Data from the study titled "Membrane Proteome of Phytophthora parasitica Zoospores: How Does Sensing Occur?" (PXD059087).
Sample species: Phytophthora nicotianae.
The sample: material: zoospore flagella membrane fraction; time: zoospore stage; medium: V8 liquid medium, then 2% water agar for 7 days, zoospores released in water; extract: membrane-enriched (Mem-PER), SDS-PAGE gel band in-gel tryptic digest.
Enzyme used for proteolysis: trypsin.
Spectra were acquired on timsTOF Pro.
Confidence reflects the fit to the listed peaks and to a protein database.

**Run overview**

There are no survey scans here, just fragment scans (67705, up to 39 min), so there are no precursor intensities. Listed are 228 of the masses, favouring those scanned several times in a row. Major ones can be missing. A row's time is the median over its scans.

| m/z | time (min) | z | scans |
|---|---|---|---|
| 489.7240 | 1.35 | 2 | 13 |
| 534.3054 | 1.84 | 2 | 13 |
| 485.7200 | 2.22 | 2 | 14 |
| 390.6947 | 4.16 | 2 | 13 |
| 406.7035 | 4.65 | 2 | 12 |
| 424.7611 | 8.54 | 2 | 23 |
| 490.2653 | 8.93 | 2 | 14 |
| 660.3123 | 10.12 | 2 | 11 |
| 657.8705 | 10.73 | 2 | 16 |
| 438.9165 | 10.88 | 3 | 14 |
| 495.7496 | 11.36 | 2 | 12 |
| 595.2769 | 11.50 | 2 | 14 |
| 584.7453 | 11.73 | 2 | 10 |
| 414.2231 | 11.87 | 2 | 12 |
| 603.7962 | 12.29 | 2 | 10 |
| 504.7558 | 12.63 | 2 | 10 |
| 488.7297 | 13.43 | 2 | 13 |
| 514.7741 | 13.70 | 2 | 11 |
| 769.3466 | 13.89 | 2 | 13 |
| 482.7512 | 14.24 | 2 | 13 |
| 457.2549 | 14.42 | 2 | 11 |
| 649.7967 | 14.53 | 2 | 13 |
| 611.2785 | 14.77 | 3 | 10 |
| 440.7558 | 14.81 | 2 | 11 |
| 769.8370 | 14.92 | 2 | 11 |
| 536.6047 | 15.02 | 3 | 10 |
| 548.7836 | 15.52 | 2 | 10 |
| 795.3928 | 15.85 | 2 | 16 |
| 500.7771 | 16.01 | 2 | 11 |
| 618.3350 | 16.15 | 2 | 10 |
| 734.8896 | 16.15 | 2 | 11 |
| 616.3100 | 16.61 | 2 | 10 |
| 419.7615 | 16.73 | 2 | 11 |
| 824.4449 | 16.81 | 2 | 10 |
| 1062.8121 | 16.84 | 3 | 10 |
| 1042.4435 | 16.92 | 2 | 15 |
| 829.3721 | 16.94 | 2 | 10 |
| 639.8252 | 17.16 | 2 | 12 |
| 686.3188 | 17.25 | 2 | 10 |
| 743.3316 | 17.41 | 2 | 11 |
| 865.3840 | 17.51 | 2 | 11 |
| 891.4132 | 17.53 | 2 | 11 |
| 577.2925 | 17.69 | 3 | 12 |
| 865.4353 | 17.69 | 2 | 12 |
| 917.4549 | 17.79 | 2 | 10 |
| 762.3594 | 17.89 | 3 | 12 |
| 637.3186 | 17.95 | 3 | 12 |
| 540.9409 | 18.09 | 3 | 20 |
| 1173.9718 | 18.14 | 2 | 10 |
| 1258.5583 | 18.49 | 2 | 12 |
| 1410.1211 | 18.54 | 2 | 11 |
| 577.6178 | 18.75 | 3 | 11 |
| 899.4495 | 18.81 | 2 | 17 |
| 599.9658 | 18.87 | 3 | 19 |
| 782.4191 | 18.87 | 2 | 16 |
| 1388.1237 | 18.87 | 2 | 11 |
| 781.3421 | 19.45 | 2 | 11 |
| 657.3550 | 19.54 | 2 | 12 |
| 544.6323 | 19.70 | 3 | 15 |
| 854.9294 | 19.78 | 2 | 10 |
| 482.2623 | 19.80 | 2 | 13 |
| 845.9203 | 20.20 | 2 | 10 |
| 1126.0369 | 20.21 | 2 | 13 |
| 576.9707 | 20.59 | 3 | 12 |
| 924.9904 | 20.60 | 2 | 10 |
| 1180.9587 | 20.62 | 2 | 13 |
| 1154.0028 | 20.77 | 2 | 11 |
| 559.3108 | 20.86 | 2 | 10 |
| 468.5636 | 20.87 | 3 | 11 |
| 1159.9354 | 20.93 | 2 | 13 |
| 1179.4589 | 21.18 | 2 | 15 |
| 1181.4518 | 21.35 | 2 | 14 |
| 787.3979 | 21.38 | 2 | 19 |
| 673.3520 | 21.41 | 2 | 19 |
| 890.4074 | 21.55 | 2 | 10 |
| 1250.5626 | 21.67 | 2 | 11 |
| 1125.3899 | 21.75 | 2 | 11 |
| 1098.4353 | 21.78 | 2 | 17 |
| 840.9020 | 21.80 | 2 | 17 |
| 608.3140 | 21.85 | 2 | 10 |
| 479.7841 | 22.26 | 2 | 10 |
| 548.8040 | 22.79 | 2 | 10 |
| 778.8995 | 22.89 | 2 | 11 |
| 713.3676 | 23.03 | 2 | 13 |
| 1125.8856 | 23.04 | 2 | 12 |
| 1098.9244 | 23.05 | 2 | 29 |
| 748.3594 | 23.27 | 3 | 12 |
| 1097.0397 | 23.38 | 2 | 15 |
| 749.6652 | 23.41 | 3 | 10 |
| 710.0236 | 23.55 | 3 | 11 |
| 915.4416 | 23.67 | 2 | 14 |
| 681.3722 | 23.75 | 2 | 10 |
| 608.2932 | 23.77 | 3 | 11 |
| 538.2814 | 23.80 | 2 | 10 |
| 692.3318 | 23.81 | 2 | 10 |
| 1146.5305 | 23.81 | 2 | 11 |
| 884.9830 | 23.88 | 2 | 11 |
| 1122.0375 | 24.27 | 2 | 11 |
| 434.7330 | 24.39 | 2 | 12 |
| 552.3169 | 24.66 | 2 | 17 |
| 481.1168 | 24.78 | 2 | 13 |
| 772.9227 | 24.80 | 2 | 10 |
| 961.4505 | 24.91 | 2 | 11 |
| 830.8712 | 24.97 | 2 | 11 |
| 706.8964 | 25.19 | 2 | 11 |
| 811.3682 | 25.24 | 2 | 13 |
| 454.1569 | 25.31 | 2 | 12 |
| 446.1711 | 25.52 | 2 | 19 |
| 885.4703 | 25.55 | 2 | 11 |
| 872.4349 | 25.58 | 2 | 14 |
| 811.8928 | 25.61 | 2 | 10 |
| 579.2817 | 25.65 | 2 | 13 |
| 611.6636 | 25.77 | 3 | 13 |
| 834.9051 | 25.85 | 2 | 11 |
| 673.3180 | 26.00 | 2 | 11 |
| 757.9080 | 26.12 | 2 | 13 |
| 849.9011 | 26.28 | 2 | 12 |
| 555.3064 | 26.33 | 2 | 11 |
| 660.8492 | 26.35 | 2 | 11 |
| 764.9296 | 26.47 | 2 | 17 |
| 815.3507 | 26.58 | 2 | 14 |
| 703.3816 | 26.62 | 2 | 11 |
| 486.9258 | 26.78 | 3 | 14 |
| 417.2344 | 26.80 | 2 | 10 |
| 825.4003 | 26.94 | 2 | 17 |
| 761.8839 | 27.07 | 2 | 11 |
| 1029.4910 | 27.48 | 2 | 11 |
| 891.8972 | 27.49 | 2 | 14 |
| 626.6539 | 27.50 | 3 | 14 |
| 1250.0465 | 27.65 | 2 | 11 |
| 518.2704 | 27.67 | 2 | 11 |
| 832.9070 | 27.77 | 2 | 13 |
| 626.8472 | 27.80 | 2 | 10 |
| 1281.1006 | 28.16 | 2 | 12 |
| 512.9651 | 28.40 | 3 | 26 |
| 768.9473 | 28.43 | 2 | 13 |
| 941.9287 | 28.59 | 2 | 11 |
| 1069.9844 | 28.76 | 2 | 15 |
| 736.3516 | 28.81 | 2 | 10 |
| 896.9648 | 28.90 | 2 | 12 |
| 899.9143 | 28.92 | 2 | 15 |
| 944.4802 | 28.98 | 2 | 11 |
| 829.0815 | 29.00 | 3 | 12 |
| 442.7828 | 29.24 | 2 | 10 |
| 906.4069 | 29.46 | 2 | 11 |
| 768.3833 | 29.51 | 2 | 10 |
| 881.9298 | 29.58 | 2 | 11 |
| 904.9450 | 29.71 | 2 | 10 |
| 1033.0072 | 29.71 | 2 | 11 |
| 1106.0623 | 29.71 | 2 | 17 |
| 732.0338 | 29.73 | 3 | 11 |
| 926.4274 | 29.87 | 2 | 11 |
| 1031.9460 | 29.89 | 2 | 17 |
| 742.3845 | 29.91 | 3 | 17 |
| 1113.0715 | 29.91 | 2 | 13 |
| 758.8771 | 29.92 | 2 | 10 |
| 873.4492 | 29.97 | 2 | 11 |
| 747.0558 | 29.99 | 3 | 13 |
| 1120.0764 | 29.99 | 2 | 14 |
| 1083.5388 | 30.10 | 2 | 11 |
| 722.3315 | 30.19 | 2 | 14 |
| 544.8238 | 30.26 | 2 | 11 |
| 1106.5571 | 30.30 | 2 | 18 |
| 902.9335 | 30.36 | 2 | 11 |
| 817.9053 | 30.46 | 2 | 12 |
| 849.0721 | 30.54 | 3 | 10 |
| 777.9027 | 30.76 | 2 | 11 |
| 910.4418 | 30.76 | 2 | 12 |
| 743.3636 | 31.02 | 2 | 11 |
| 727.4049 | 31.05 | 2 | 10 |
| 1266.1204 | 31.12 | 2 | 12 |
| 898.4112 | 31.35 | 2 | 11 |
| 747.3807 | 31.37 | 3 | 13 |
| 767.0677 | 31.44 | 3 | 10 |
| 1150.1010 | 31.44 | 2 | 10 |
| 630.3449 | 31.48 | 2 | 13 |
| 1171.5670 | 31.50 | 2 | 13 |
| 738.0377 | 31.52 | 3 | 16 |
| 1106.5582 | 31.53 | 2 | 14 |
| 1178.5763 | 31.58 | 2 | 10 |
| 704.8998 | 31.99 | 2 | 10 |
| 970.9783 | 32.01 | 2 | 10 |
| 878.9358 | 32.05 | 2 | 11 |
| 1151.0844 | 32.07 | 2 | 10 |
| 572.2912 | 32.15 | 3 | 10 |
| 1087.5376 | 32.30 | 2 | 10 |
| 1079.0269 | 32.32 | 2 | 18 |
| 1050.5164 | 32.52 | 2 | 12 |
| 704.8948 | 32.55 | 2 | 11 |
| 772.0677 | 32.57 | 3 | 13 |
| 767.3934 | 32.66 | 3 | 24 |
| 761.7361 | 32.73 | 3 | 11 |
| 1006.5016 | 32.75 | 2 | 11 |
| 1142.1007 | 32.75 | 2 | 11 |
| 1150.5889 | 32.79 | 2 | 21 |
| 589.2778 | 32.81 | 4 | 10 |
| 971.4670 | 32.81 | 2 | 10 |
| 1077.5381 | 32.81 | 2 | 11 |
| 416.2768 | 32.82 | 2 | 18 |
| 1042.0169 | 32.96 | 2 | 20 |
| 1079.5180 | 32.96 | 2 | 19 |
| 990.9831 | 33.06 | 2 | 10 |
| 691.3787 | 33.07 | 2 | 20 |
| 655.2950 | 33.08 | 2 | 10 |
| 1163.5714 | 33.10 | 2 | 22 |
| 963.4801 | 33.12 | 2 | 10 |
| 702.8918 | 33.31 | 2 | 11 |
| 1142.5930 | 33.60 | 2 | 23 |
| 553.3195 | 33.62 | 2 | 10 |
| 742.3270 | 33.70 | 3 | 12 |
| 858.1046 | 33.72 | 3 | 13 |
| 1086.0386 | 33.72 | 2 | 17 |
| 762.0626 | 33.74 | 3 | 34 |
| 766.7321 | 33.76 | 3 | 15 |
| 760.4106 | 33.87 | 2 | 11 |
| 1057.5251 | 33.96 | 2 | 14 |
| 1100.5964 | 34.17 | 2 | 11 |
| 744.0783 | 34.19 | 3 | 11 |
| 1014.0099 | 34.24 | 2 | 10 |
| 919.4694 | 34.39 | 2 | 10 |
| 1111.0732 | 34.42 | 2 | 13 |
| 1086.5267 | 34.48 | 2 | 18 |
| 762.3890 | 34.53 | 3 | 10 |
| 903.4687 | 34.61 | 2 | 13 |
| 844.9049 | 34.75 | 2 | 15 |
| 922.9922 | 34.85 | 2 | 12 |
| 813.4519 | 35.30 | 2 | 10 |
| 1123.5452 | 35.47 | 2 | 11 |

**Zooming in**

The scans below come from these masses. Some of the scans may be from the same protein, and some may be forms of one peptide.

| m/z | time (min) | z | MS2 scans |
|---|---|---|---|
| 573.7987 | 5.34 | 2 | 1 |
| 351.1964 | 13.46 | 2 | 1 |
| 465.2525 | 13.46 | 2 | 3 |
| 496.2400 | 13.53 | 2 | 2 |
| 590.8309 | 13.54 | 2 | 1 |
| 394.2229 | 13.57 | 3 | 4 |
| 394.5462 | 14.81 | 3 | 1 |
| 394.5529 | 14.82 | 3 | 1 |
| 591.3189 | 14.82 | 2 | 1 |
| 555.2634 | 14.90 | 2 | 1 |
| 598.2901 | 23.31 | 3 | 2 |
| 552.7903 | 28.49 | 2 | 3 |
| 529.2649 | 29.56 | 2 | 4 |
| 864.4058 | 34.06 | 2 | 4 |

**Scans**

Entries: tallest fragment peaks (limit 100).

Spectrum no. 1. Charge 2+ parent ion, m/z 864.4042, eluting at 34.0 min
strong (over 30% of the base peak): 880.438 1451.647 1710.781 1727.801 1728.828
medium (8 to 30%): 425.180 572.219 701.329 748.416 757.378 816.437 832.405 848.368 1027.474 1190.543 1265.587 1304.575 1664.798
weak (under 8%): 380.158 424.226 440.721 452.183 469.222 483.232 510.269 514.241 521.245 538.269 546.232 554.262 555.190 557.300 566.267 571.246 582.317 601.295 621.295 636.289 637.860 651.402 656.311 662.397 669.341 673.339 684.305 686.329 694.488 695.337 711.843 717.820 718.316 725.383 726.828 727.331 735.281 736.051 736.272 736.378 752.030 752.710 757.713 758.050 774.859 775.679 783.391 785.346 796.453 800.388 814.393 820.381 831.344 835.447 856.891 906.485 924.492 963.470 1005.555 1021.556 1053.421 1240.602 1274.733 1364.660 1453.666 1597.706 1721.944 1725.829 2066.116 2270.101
Labelled peaks:
* 424.23 = b3
* 440.72 = y8^2
* 469.22 = y3
* 514.24 = y9^2
* 521.25 = b4-17
* 538.27 = b4
* 572.22 = internal-FNYM[Oxidation]
* 582.32 = y4
* 669.34 = y5
* 673.34 = a5
* 684.31 = b5-17
* 701.33 = b5
* 717.82 = y12-17^2
* 783.39 = y7
* 816.44 = y8-64
* 831.34 = b6-17
* 832.41 = prec-64^2
* 848.37 = b6
* 880.44 = y8
* 963.47 = y9-64
* 1027.47 = y9
* 1190.54 = y10
* 1304.58 = y11
* 1451.65 = y12
* 1727.80 = prec
Top candidate: YIFNYM[Oxidation]PGGSLFM[Oxidation]R (99%)

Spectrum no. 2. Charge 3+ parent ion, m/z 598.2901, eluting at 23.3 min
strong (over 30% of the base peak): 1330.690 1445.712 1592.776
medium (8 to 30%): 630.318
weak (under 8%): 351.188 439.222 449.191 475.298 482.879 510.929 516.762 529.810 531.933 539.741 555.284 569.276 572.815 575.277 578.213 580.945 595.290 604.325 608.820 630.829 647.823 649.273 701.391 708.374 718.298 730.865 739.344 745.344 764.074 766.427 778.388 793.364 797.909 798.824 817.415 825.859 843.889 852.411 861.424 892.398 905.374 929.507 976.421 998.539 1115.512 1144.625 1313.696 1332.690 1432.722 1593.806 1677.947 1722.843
Labelled peaks:
* 572.82 = y11^2
* 604.33 = y6
* 630.32 = y12^2
* 701.39 = y7
* 852.41 = y16-18^2
* 861.42 = y16^2
* 929.51 = y9
* 1144.63 = y11
* 1330.69 = y13
* 1445.71 = y14
* 1592.78 = y15
Top candidate: AEFDAN[Deamidated]SKLDPESGLAK (99%)

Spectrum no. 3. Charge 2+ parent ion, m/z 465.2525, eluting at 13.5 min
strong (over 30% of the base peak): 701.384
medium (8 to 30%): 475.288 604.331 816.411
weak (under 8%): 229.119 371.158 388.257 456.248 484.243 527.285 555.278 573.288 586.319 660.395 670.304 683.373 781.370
Labelled peaks:
* 229.12 = b2
* 371.16 = internal-PESG
* 388.26 = y4
* 456.25 = prec-18^2
* 475.29 = y5
* 484.24 = internal-PESGL
* 555.28 = internal-PESGLA
* 586.32 = y6-18
* 604.33 = y6
* 683.37 = y7-18
* 701.38 = y7
* 816.41 = y8
Top candidate: LDPESGLAK (99%)

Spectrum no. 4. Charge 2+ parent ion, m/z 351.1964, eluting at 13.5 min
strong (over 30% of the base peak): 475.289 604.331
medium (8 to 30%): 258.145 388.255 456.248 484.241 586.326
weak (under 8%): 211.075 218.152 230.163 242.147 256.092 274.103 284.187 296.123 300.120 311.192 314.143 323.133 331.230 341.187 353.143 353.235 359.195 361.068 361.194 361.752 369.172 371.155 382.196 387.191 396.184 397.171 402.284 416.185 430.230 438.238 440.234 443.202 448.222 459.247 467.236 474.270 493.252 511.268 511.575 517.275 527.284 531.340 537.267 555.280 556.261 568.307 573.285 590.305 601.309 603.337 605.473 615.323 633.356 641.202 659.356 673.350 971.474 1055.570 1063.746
Compared with scan 3, this peptide measures about 228.11 Da lighter. Shared peaks include that scan's y4, y5 and y6.
Labelled peaks:
* 218.15 = y2
* 256.09 = internal-ESG-18
* 258.15 = internal-SGL
* 274.10 = internal-ESG
* 296.12 = b3-18
* 331.23 = y3
* 353.14 = b4-18
* 371.16 = b4
* 387.19 = internal-ESGL
* 388.26 = y4
* 456.25 = a5
* 475.29 = y5
* 484.24 = b5
* 527.28 = a6
* 537.27 = b6-18
* 555.28 = b6
* 586.33 = y6-18
* 604.33 = y6
Top candidate: PESGLAK (99%)

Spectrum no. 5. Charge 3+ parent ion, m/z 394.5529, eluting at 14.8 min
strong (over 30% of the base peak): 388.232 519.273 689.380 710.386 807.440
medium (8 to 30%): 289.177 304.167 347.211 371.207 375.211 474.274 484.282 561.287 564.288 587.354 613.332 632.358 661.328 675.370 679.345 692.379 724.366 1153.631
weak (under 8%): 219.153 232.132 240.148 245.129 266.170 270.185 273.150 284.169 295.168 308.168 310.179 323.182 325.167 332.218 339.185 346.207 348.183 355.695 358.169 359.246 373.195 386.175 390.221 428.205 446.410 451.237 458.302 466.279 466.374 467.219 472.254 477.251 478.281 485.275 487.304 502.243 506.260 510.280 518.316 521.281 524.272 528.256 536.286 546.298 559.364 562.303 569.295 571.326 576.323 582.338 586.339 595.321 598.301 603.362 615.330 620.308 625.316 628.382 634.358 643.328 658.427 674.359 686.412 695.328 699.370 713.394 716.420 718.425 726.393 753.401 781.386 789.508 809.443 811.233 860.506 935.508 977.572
Labelled peaks:
* 219.15 = a2
* 284.17 = y2
* 304.17 = b3
* 355.70 = y6^2
* 371.21 = y3
* 466.28 = y4-18
* 472.25 = b5
* 484.28 = y4
* 524.27 = internal-PPQ[Deamidated]LS
* 595.32 = y5-18
* 613.33 = y5
* 661.33 = internal-PPQ[Deamidated]LSH
* 692.38 = y6-18
* 710.39 = y6
* 807.44 = y7
* 935.51 = y9
Top candidate: FVGAPPQ[Deamidated]LSHK (98%)

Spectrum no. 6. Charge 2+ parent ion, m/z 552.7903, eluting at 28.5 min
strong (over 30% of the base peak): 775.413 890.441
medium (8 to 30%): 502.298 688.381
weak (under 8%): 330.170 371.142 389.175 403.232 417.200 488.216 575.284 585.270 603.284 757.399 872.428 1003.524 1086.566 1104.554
Labelled peaks:
* 330.17 = b3
* 403.23 = y3
* 417.20 = b4
* 488.22 = internal-DSWV
* 502.30 = y4
* 575.28 = a5
* 585.27 = b5-18
* 603.28 = b5
* 688.38 = y5
* 757.40 = y6-18
* 775.41 = y6
* 872.43 = y7-18
* 890.44 = y7
* 1003.52 = y8
Top candidate: TLDSWVIDR (99%)

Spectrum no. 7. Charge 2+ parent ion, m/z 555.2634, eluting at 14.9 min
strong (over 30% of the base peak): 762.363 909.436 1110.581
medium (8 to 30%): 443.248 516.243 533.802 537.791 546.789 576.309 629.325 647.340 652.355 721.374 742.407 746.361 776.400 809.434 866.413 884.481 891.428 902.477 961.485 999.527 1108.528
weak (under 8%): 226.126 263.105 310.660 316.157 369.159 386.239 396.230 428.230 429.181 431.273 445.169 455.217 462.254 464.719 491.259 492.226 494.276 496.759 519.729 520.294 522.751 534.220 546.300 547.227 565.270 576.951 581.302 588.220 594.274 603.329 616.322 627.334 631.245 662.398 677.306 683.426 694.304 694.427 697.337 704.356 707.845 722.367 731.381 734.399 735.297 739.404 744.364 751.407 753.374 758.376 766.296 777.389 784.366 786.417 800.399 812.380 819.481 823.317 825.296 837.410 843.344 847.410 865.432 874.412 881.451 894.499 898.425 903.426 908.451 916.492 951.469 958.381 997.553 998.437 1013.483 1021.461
Against scan 2, the neutral mass is about 683.34 Da lighter. Moved by the same mass: that scan's y13 to 647.34 (y6 here), y14 to 762.36 (y7 here), y15 to 909.44 (y8 here).
Labelled peaks:
* 445.17 = b4-18
* 455.22 = y8^2
* 462.25 = y4
* 534.22 = b5
* 576.31 = y5
* 629.33 = y6-18
* 631.25 = b6-17
* 647.34 = y6
* 735.30 = b7
* 744.36 = y7-18
* 762.36 = y7
* 891.43 = y8-18
* 909.44 = y8
* 1021.46 = y9-17
Top candidate: AEFDANSKLD (99%)

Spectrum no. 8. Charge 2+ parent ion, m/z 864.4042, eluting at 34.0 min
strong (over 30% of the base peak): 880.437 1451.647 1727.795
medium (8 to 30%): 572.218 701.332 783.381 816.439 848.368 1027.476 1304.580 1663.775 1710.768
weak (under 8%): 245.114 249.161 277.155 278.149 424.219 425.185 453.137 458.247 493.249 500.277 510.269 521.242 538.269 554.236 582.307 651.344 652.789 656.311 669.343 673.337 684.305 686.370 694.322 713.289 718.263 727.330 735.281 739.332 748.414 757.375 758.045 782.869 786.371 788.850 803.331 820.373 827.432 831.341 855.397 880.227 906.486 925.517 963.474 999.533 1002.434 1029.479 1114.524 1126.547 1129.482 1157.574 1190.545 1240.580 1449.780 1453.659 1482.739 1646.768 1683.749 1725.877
Same precursor as scan 1 and at about the same time. The peaks in common include that scan's y4, y5, y7, y8, y9, y10, y11 and y12.
Labelled peaks:
* 249.16 = a2
* 277.16 = b2
* 424.22 = b3
* 425.19 = internal-FNY
* 510.27 = a4
* 521.24 = b4-17
* 538.27 = b4
* 572.22 = internal-FNYM[Oxidation]
* 582.31 = y4
* 652.79 = y11^2
* 669.34 = y5
* 673.34 = a5
* 684.31 = b5-17
* 701.33 = b5
* 782.87 = y13^2
* 783.38 = y7
* 816.44 = y8-64
* 820.37 = a6
* 831.34 = b6-17
* 848.37 = b6
* 855.40 = prec-18^2
* 880.44 = y8
* 963.47 = y9-64
* 1002.43 = b8
* 1027.48 = y9
* 1129.48 = b10-17
* 1190.55 = y10
* 1240.58 = y11-64
* 1304.58 = y11
* 1451.65 = y12
* 1727.80 = prec
Top candidate: YIFNYM[Oxidation]PGGSLFM[Oxidation]R (99%)

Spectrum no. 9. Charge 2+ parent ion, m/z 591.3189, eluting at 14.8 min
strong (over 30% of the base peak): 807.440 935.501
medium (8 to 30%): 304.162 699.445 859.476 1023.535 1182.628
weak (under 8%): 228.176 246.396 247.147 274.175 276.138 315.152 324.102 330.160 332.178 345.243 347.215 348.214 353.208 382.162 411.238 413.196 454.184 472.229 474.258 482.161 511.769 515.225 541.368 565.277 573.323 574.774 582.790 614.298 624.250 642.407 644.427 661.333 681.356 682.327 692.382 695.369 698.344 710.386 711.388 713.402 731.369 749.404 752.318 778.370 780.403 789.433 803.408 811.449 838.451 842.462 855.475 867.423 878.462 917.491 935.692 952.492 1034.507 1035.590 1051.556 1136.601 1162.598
Same neutral mass as scan 5, in a different charge state and at about the same time. The peaks in common include that scan's b3, y6, y7 and y9.
Labelled peaks:
* 247.15 = b2
* 304.16 = b3
* 661.33 = internal-PPQ[Deamidated]LSH
* 692.38 = y6-18
* 698.34 = b7
* 710.39 = y6
* 789.43 = y7-18
* 807.44 = y7
* 811.45 = b8
* 878.46 = y8
* 917.49 = y9-18
* 935.50 = y9
Top candidate: FVGAPPQ[Deamidated]LSHK (90%)

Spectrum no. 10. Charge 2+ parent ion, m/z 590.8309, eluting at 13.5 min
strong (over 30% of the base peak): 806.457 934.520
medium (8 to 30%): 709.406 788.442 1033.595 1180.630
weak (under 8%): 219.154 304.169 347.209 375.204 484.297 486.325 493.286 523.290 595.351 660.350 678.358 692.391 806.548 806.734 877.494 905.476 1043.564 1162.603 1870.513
Compared with scan 9, this peptide measures about 0.98 Da lighter. Recurring here: that scan's b3. Moved by the same mass: that scan's y6 to 709.41, y7 to 806.46, y8 to 877.49, y9 to 934.52.
Labelled peaks:
* 219.15 = a2
* 304.17 = b3
* 347.21 = a4
* 375.20 = b4
* 484.30 = y4
* 523.29 = internal-PPQLS
* 660.35 = internal-PPQLSH
* 692.39 = y6-17
* 709.41 = y6
* 788.44 = y7-18
* 806.46 = y7
* 877.49 = y8
* 934.52 = y9
* 1033.60 = y10
Top candidate: FVGAPPQLSHK (99%)

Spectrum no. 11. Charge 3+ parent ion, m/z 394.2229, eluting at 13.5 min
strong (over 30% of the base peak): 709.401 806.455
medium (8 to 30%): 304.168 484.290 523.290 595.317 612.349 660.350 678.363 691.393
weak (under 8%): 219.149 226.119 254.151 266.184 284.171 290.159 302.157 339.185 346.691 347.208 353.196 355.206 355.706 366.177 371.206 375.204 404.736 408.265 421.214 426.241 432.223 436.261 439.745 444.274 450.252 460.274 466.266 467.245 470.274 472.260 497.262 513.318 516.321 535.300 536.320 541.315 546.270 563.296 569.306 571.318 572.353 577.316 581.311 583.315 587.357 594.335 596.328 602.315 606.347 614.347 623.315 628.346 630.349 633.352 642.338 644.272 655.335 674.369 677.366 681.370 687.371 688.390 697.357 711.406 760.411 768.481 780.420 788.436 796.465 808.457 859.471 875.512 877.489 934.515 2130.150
Same neutral mass as scan 10, at another charge and at about the same time. Shared peaks include scan 10's b3, b4, y4, y6, y7, y8 and y9.
Labelled peaks:
* 219.15 = a2
* 226.12 = internal-PQ
* 284.17 = y2
* 304.17 = b3
* 346.69 = y6-17^2
* 347.21 = a4
* 353.20 = y3-18
* 355.21 = y6^2
* 371.21 = y3
* 375.20 = b4
* 472.26 = b5
* 484.29 = y4
* 523.29 = internal-PPQLS
* 541.32 = a6
* 563.30 = internal-PQLSH
* 569.31 = b6
* 594.34 = y5-18
* 595.32 = y5-17
* 612.35 = y5
* 660.35 = internal-PPQLSH
* 691.39 = y6-18
* 697.36 = b7
* 709.40 = y6
* 788.44 = y7-18
* 806.46 = y7
* 859.47 = y8-18
* 877.49 = y8
* 934.52 = y9
Top candidate: FVGAPPQLSHK (99%)

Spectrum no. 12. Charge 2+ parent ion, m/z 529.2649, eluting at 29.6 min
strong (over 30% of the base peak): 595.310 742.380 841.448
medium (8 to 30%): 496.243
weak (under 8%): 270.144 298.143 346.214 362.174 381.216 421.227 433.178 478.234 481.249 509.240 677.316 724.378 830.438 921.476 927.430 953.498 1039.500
Labelled peaks:
* 298.14 = b3-18
* 346.21 = internal-VFV
* 362.17 = internal-FVD
* 381.22 = y3
* 421.23 = y7^2
* 478.23 = y4-18
* 496.24 = y4
* 509.24 = internal-FVDF
* 595.31 = y5
* 677.32 = b6
* 742.38 = y6
* 841.45 = y7
Top candidate: DTVFVDFSK (99%)

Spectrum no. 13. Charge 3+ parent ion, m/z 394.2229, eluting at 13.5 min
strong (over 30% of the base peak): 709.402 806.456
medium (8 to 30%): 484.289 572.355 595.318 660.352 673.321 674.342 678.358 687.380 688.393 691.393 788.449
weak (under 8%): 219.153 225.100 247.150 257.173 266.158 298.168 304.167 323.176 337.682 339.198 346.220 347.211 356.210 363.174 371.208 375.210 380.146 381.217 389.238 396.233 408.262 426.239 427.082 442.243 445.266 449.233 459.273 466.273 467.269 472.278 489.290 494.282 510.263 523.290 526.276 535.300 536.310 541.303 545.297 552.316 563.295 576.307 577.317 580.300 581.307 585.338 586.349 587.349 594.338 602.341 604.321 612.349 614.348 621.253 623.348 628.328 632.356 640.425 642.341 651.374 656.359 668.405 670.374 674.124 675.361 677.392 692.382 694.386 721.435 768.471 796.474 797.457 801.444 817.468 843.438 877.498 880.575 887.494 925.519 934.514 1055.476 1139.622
Same precursor as scan 11 and at about the same time. Shared peaks include scan 11's b3, y3, y4, y5, y6, y7, y8 and y9.
Labelled peaks:
* 219.15 = a2
* 225.10 = internal-SH
* 298.17 = y5-17^2
* 304.17 = b3
* 371.21 = y3
* 426.24 = internal-PQLS
* 484.29 = y4
* 523.29 = internal-PPQLS
* 563.30 = internal-PQLSH
* 594.34 = y5-18
* 595.32 = y5-17
* 612.35 = y5
* 660.35 = internal-PPQLSH
* 691.39 = y6-18
* 692.38 = y6-17
* 709.40 = y6
* 788.45 = y7-18
* 806.46 = y7
* 877.50 = y8
* 934.51 = y9
Top candidate: FVGAPPQLSHK (99%)

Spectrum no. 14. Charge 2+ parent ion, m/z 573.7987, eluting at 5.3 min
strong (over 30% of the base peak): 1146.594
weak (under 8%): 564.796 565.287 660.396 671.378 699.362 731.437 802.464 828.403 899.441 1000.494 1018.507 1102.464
Labelled peaks:
* 564.80 = prec-18^2
* 565.29 = prec-17^2
* 699.36 = b5
* 828.40 = b6
* 899.44 = b7
* 1000.49 = b8
* 1146.59 = prec
Top candidate: RLWNEEATK (90%)

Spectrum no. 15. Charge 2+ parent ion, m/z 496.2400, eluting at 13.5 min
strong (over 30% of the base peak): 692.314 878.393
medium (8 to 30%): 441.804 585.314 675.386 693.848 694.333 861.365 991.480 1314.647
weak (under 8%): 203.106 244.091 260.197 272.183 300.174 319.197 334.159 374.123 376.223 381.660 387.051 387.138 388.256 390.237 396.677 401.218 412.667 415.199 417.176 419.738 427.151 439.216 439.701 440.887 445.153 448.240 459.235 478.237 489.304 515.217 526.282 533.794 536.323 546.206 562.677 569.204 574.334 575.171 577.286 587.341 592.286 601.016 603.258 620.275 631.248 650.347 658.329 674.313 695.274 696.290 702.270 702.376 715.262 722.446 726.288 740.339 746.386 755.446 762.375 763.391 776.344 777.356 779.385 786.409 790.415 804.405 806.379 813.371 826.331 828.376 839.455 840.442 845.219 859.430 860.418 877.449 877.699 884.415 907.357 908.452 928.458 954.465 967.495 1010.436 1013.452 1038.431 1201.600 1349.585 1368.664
Labelled peaks:
* 300.17 = b2
* 319.20 = y3
* 374.12 = internal-N[Deamidated]EE
* 415.20 = b3
* 439.70 = y7^2
* 448.24 = y4
* 577.29 = y5
* 692.31 = y6
* 861.37 = y7-17
* 878.39 = y7
* 991.48 = prec
Top candidate: LWN[Deamidated]EEATK (98%)

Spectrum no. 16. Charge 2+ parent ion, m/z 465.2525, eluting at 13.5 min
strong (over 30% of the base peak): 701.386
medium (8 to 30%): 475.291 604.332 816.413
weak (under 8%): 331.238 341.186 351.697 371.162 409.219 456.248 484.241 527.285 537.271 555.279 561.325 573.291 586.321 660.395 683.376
The same precursor as scan 3 and at about the same time. Recurring here: that scan's y5, y6, y7 and y8.
Labelled peaks:
* 331.24 = y3
* 456.25 = prec-18^2
* 475.29 = y5
* 484.24 = internal-PESGL
* 555.28 = internal-PESGLA
* 586.32 = y6-18
* 604.33 = y6
* 683.38 = y7-18
* 701.39 = y7
* 816.41 = y8
Top candidate: LDPESGLAK (99%)

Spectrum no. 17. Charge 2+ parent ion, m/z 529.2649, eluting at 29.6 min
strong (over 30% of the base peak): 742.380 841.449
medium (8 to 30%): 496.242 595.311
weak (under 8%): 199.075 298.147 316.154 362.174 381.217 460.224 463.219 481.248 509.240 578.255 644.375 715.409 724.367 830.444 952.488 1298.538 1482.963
Same precursor as scan 12 and at about the same time. Recurring here: that scan's y3, y4, y5, y6 and y7.
Labelled peaks:
* 199.08 = b2-18
* 316.15 = b3
* 362.17 = internal-FVD
* 381.22 = y3
* 463.22 = b4
* 496.24 = y4
* 509.24 = internal-FVDF
* 595.31 = y5
* 724.37 = y6-18
* 742.38 = y6
* 841.45 = y7
Top candidate: DTVFVDFSK (99%)

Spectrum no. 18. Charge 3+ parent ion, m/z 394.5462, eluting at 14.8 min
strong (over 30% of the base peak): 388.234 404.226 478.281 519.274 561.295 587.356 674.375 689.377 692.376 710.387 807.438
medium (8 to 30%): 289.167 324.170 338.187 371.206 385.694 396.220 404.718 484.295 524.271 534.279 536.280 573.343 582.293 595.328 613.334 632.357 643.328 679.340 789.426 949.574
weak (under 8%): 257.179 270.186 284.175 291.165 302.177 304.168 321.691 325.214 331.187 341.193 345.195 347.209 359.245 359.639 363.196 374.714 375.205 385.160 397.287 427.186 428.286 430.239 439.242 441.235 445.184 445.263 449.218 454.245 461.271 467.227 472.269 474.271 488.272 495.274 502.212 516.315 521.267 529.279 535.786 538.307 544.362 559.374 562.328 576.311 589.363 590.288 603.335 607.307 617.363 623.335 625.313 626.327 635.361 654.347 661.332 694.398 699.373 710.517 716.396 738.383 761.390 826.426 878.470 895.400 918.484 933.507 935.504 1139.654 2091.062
The same neutral mass as scan 9, at another charge and at about the same time. Recurring here: that scan's b3, y6, y7, y8 and y9.
Labelled peaks:
* 284.18 = y2
* 304.17 = b3
* 338.19 = internal-LSH
* 347.21 = a4
* 371.21 = y3
* 375.21 = b4
* 404.23 = y7^2
* 454.25 = b5-18
* 467.23 = internal-Q[Deamidated]LSH
* 484.30 = y4
* 524.27 = internal-PPQ[Deamidated]LS
* 595.33 = y5-18
* 613.33 = y5
* 661.33 = internal-PPQ[Deamidated]LSH
* 692.38 = y6-18
* 710.39 = y6
* 789.43 = y7-18
* 807.44 = y7
* 878.47 = y8
* 918.48 = y9-17
* 935.50 = y9
Top candidate: FVGAPPQ[Deamidated]LSHK (90%)

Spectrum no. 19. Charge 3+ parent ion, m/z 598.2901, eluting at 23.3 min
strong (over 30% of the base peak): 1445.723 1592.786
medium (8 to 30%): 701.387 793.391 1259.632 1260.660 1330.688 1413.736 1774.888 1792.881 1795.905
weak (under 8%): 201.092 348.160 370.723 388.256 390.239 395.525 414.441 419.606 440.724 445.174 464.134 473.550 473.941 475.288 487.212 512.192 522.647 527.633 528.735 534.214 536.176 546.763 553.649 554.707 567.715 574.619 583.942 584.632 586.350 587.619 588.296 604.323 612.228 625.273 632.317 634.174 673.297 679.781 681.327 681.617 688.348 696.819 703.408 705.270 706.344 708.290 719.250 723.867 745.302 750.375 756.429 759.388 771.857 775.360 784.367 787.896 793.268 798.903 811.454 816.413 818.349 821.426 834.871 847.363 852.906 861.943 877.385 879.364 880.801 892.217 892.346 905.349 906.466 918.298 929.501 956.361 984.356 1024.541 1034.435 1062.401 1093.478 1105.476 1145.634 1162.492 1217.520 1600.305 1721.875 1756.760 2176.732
The same precursor as scan 2 and at about the same time. The peaks in common include scan 2's y6, y7, y9, y13, y14 and y15.
Labelled peaks:
* 348.16 = b3
* 388.26 = y4
* 445.17 = b4-18
* 475.29 = y5
* 534.21 = b5
* 604.32 = y6
* 701.39 = y7
* 719.25 = b7-17
* 787.90 = y15-18^2
* 816.41 = y8
* 847.36 = b8-17
* 852.91 = y16-17^2
* 929.50 = y9
* 1259.63 = y12
* 1330.69 = y13
* 1445.72 = y14
* 1592.79 = y15
Top candidate: AEFDAN[Deamidated]SKLDPESGLAK (95%)

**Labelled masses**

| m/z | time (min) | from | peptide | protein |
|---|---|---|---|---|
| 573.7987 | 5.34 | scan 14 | RLWNEEATK | NADH dehydrogenase [ubiquinone] 1 beta subcomplex subunit 9 (W2MNY8) |
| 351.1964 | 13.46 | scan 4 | PESGLAK | NADH dehydrogenase [ubiquinone] 1 beta subcomplex subunit 9 (W2MNY8) |
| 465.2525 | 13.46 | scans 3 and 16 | LDPESGLAK | NADH dehydrogenase [ubiquinone] 1 beta subcomplex subunit 9 (W2MNY8) |
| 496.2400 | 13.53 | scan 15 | LWN[Deamidated]EEATK | NADH dehydrogenase [ubiquinone] 1 beta subcomplex subunit 9 (W2MNY8) |
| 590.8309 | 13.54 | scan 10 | FVGAPPQLSHK | NADH dehydrogenase [ubiquinone] 1 beta subcomplex subunit 9 (W2MNY8) |
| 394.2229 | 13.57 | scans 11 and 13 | FVGAPPQLSHK | NADH dehydrogenase [ubiquinone] 1 beta subcomplex subunit 9 (W2MNY8) |
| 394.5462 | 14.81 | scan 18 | FVGAPPQ[Deamidated]LSHK | NADH dehydrogenase [ubiquinone] 1 beta subcomplex subunit 9 (W2MNY8) |
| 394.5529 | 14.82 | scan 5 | FVGAPPQ[Deamidated]LSHK | NADH dehydrogenase [ubiquinone] 1 beta subcomplex subunit 9 (W2MNY8) |
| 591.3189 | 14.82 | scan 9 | FVGAPPQ[Deamidated]LSHK | NADH dehydrogenase [ubiquinone] 1 beta subcomplex subunit 9 (W2MNY8) |
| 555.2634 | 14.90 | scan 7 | AEFDANSKLD | NADH dehydrogenase [ubiquinone] 1 beta subcomplex subunit 9 (W2MNY8) |
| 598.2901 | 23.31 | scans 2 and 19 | AEFDAN[Deamidated]SKLDPESGLAK | NADH dehydrogenase [ubiquinone] 1 beta subcomplex subunit 9 (W2MNY8) |
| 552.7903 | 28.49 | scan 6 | TLDSWVIDR | NADH dehydrogenase [ubiquinone] 1 beta subcomplex subunit 9 (W2MNY8) |
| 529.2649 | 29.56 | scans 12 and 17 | DTVFVDFSK | NADH dehydrogenase [ubiquinone] 1 beta subcomplex subunit 9 (W2MNY8) |
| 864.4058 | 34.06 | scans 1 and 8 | YIFNYM[Oxidation]PGGSLFM[Oxidation]R | NADH dehydrogenase [ubiquinone] 1 beta subcomplex subunit 9 (W2MNY8) |

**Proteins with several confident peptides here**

- Scans 1, 2, 3, 4, 5, 6, 7, 8, 9, 10, 11, 12, 13, 14, 15, 16, 17, 18 and 19: 10 peptides of NADH dehydrogenase [ubiquinone] 1 beta subcomplex subunit 9 (AM587_10011975, W2MNY8). These scans cover residues 21-31, 44-61, 64-80, 99-112 and 150-158 of its 162 residues.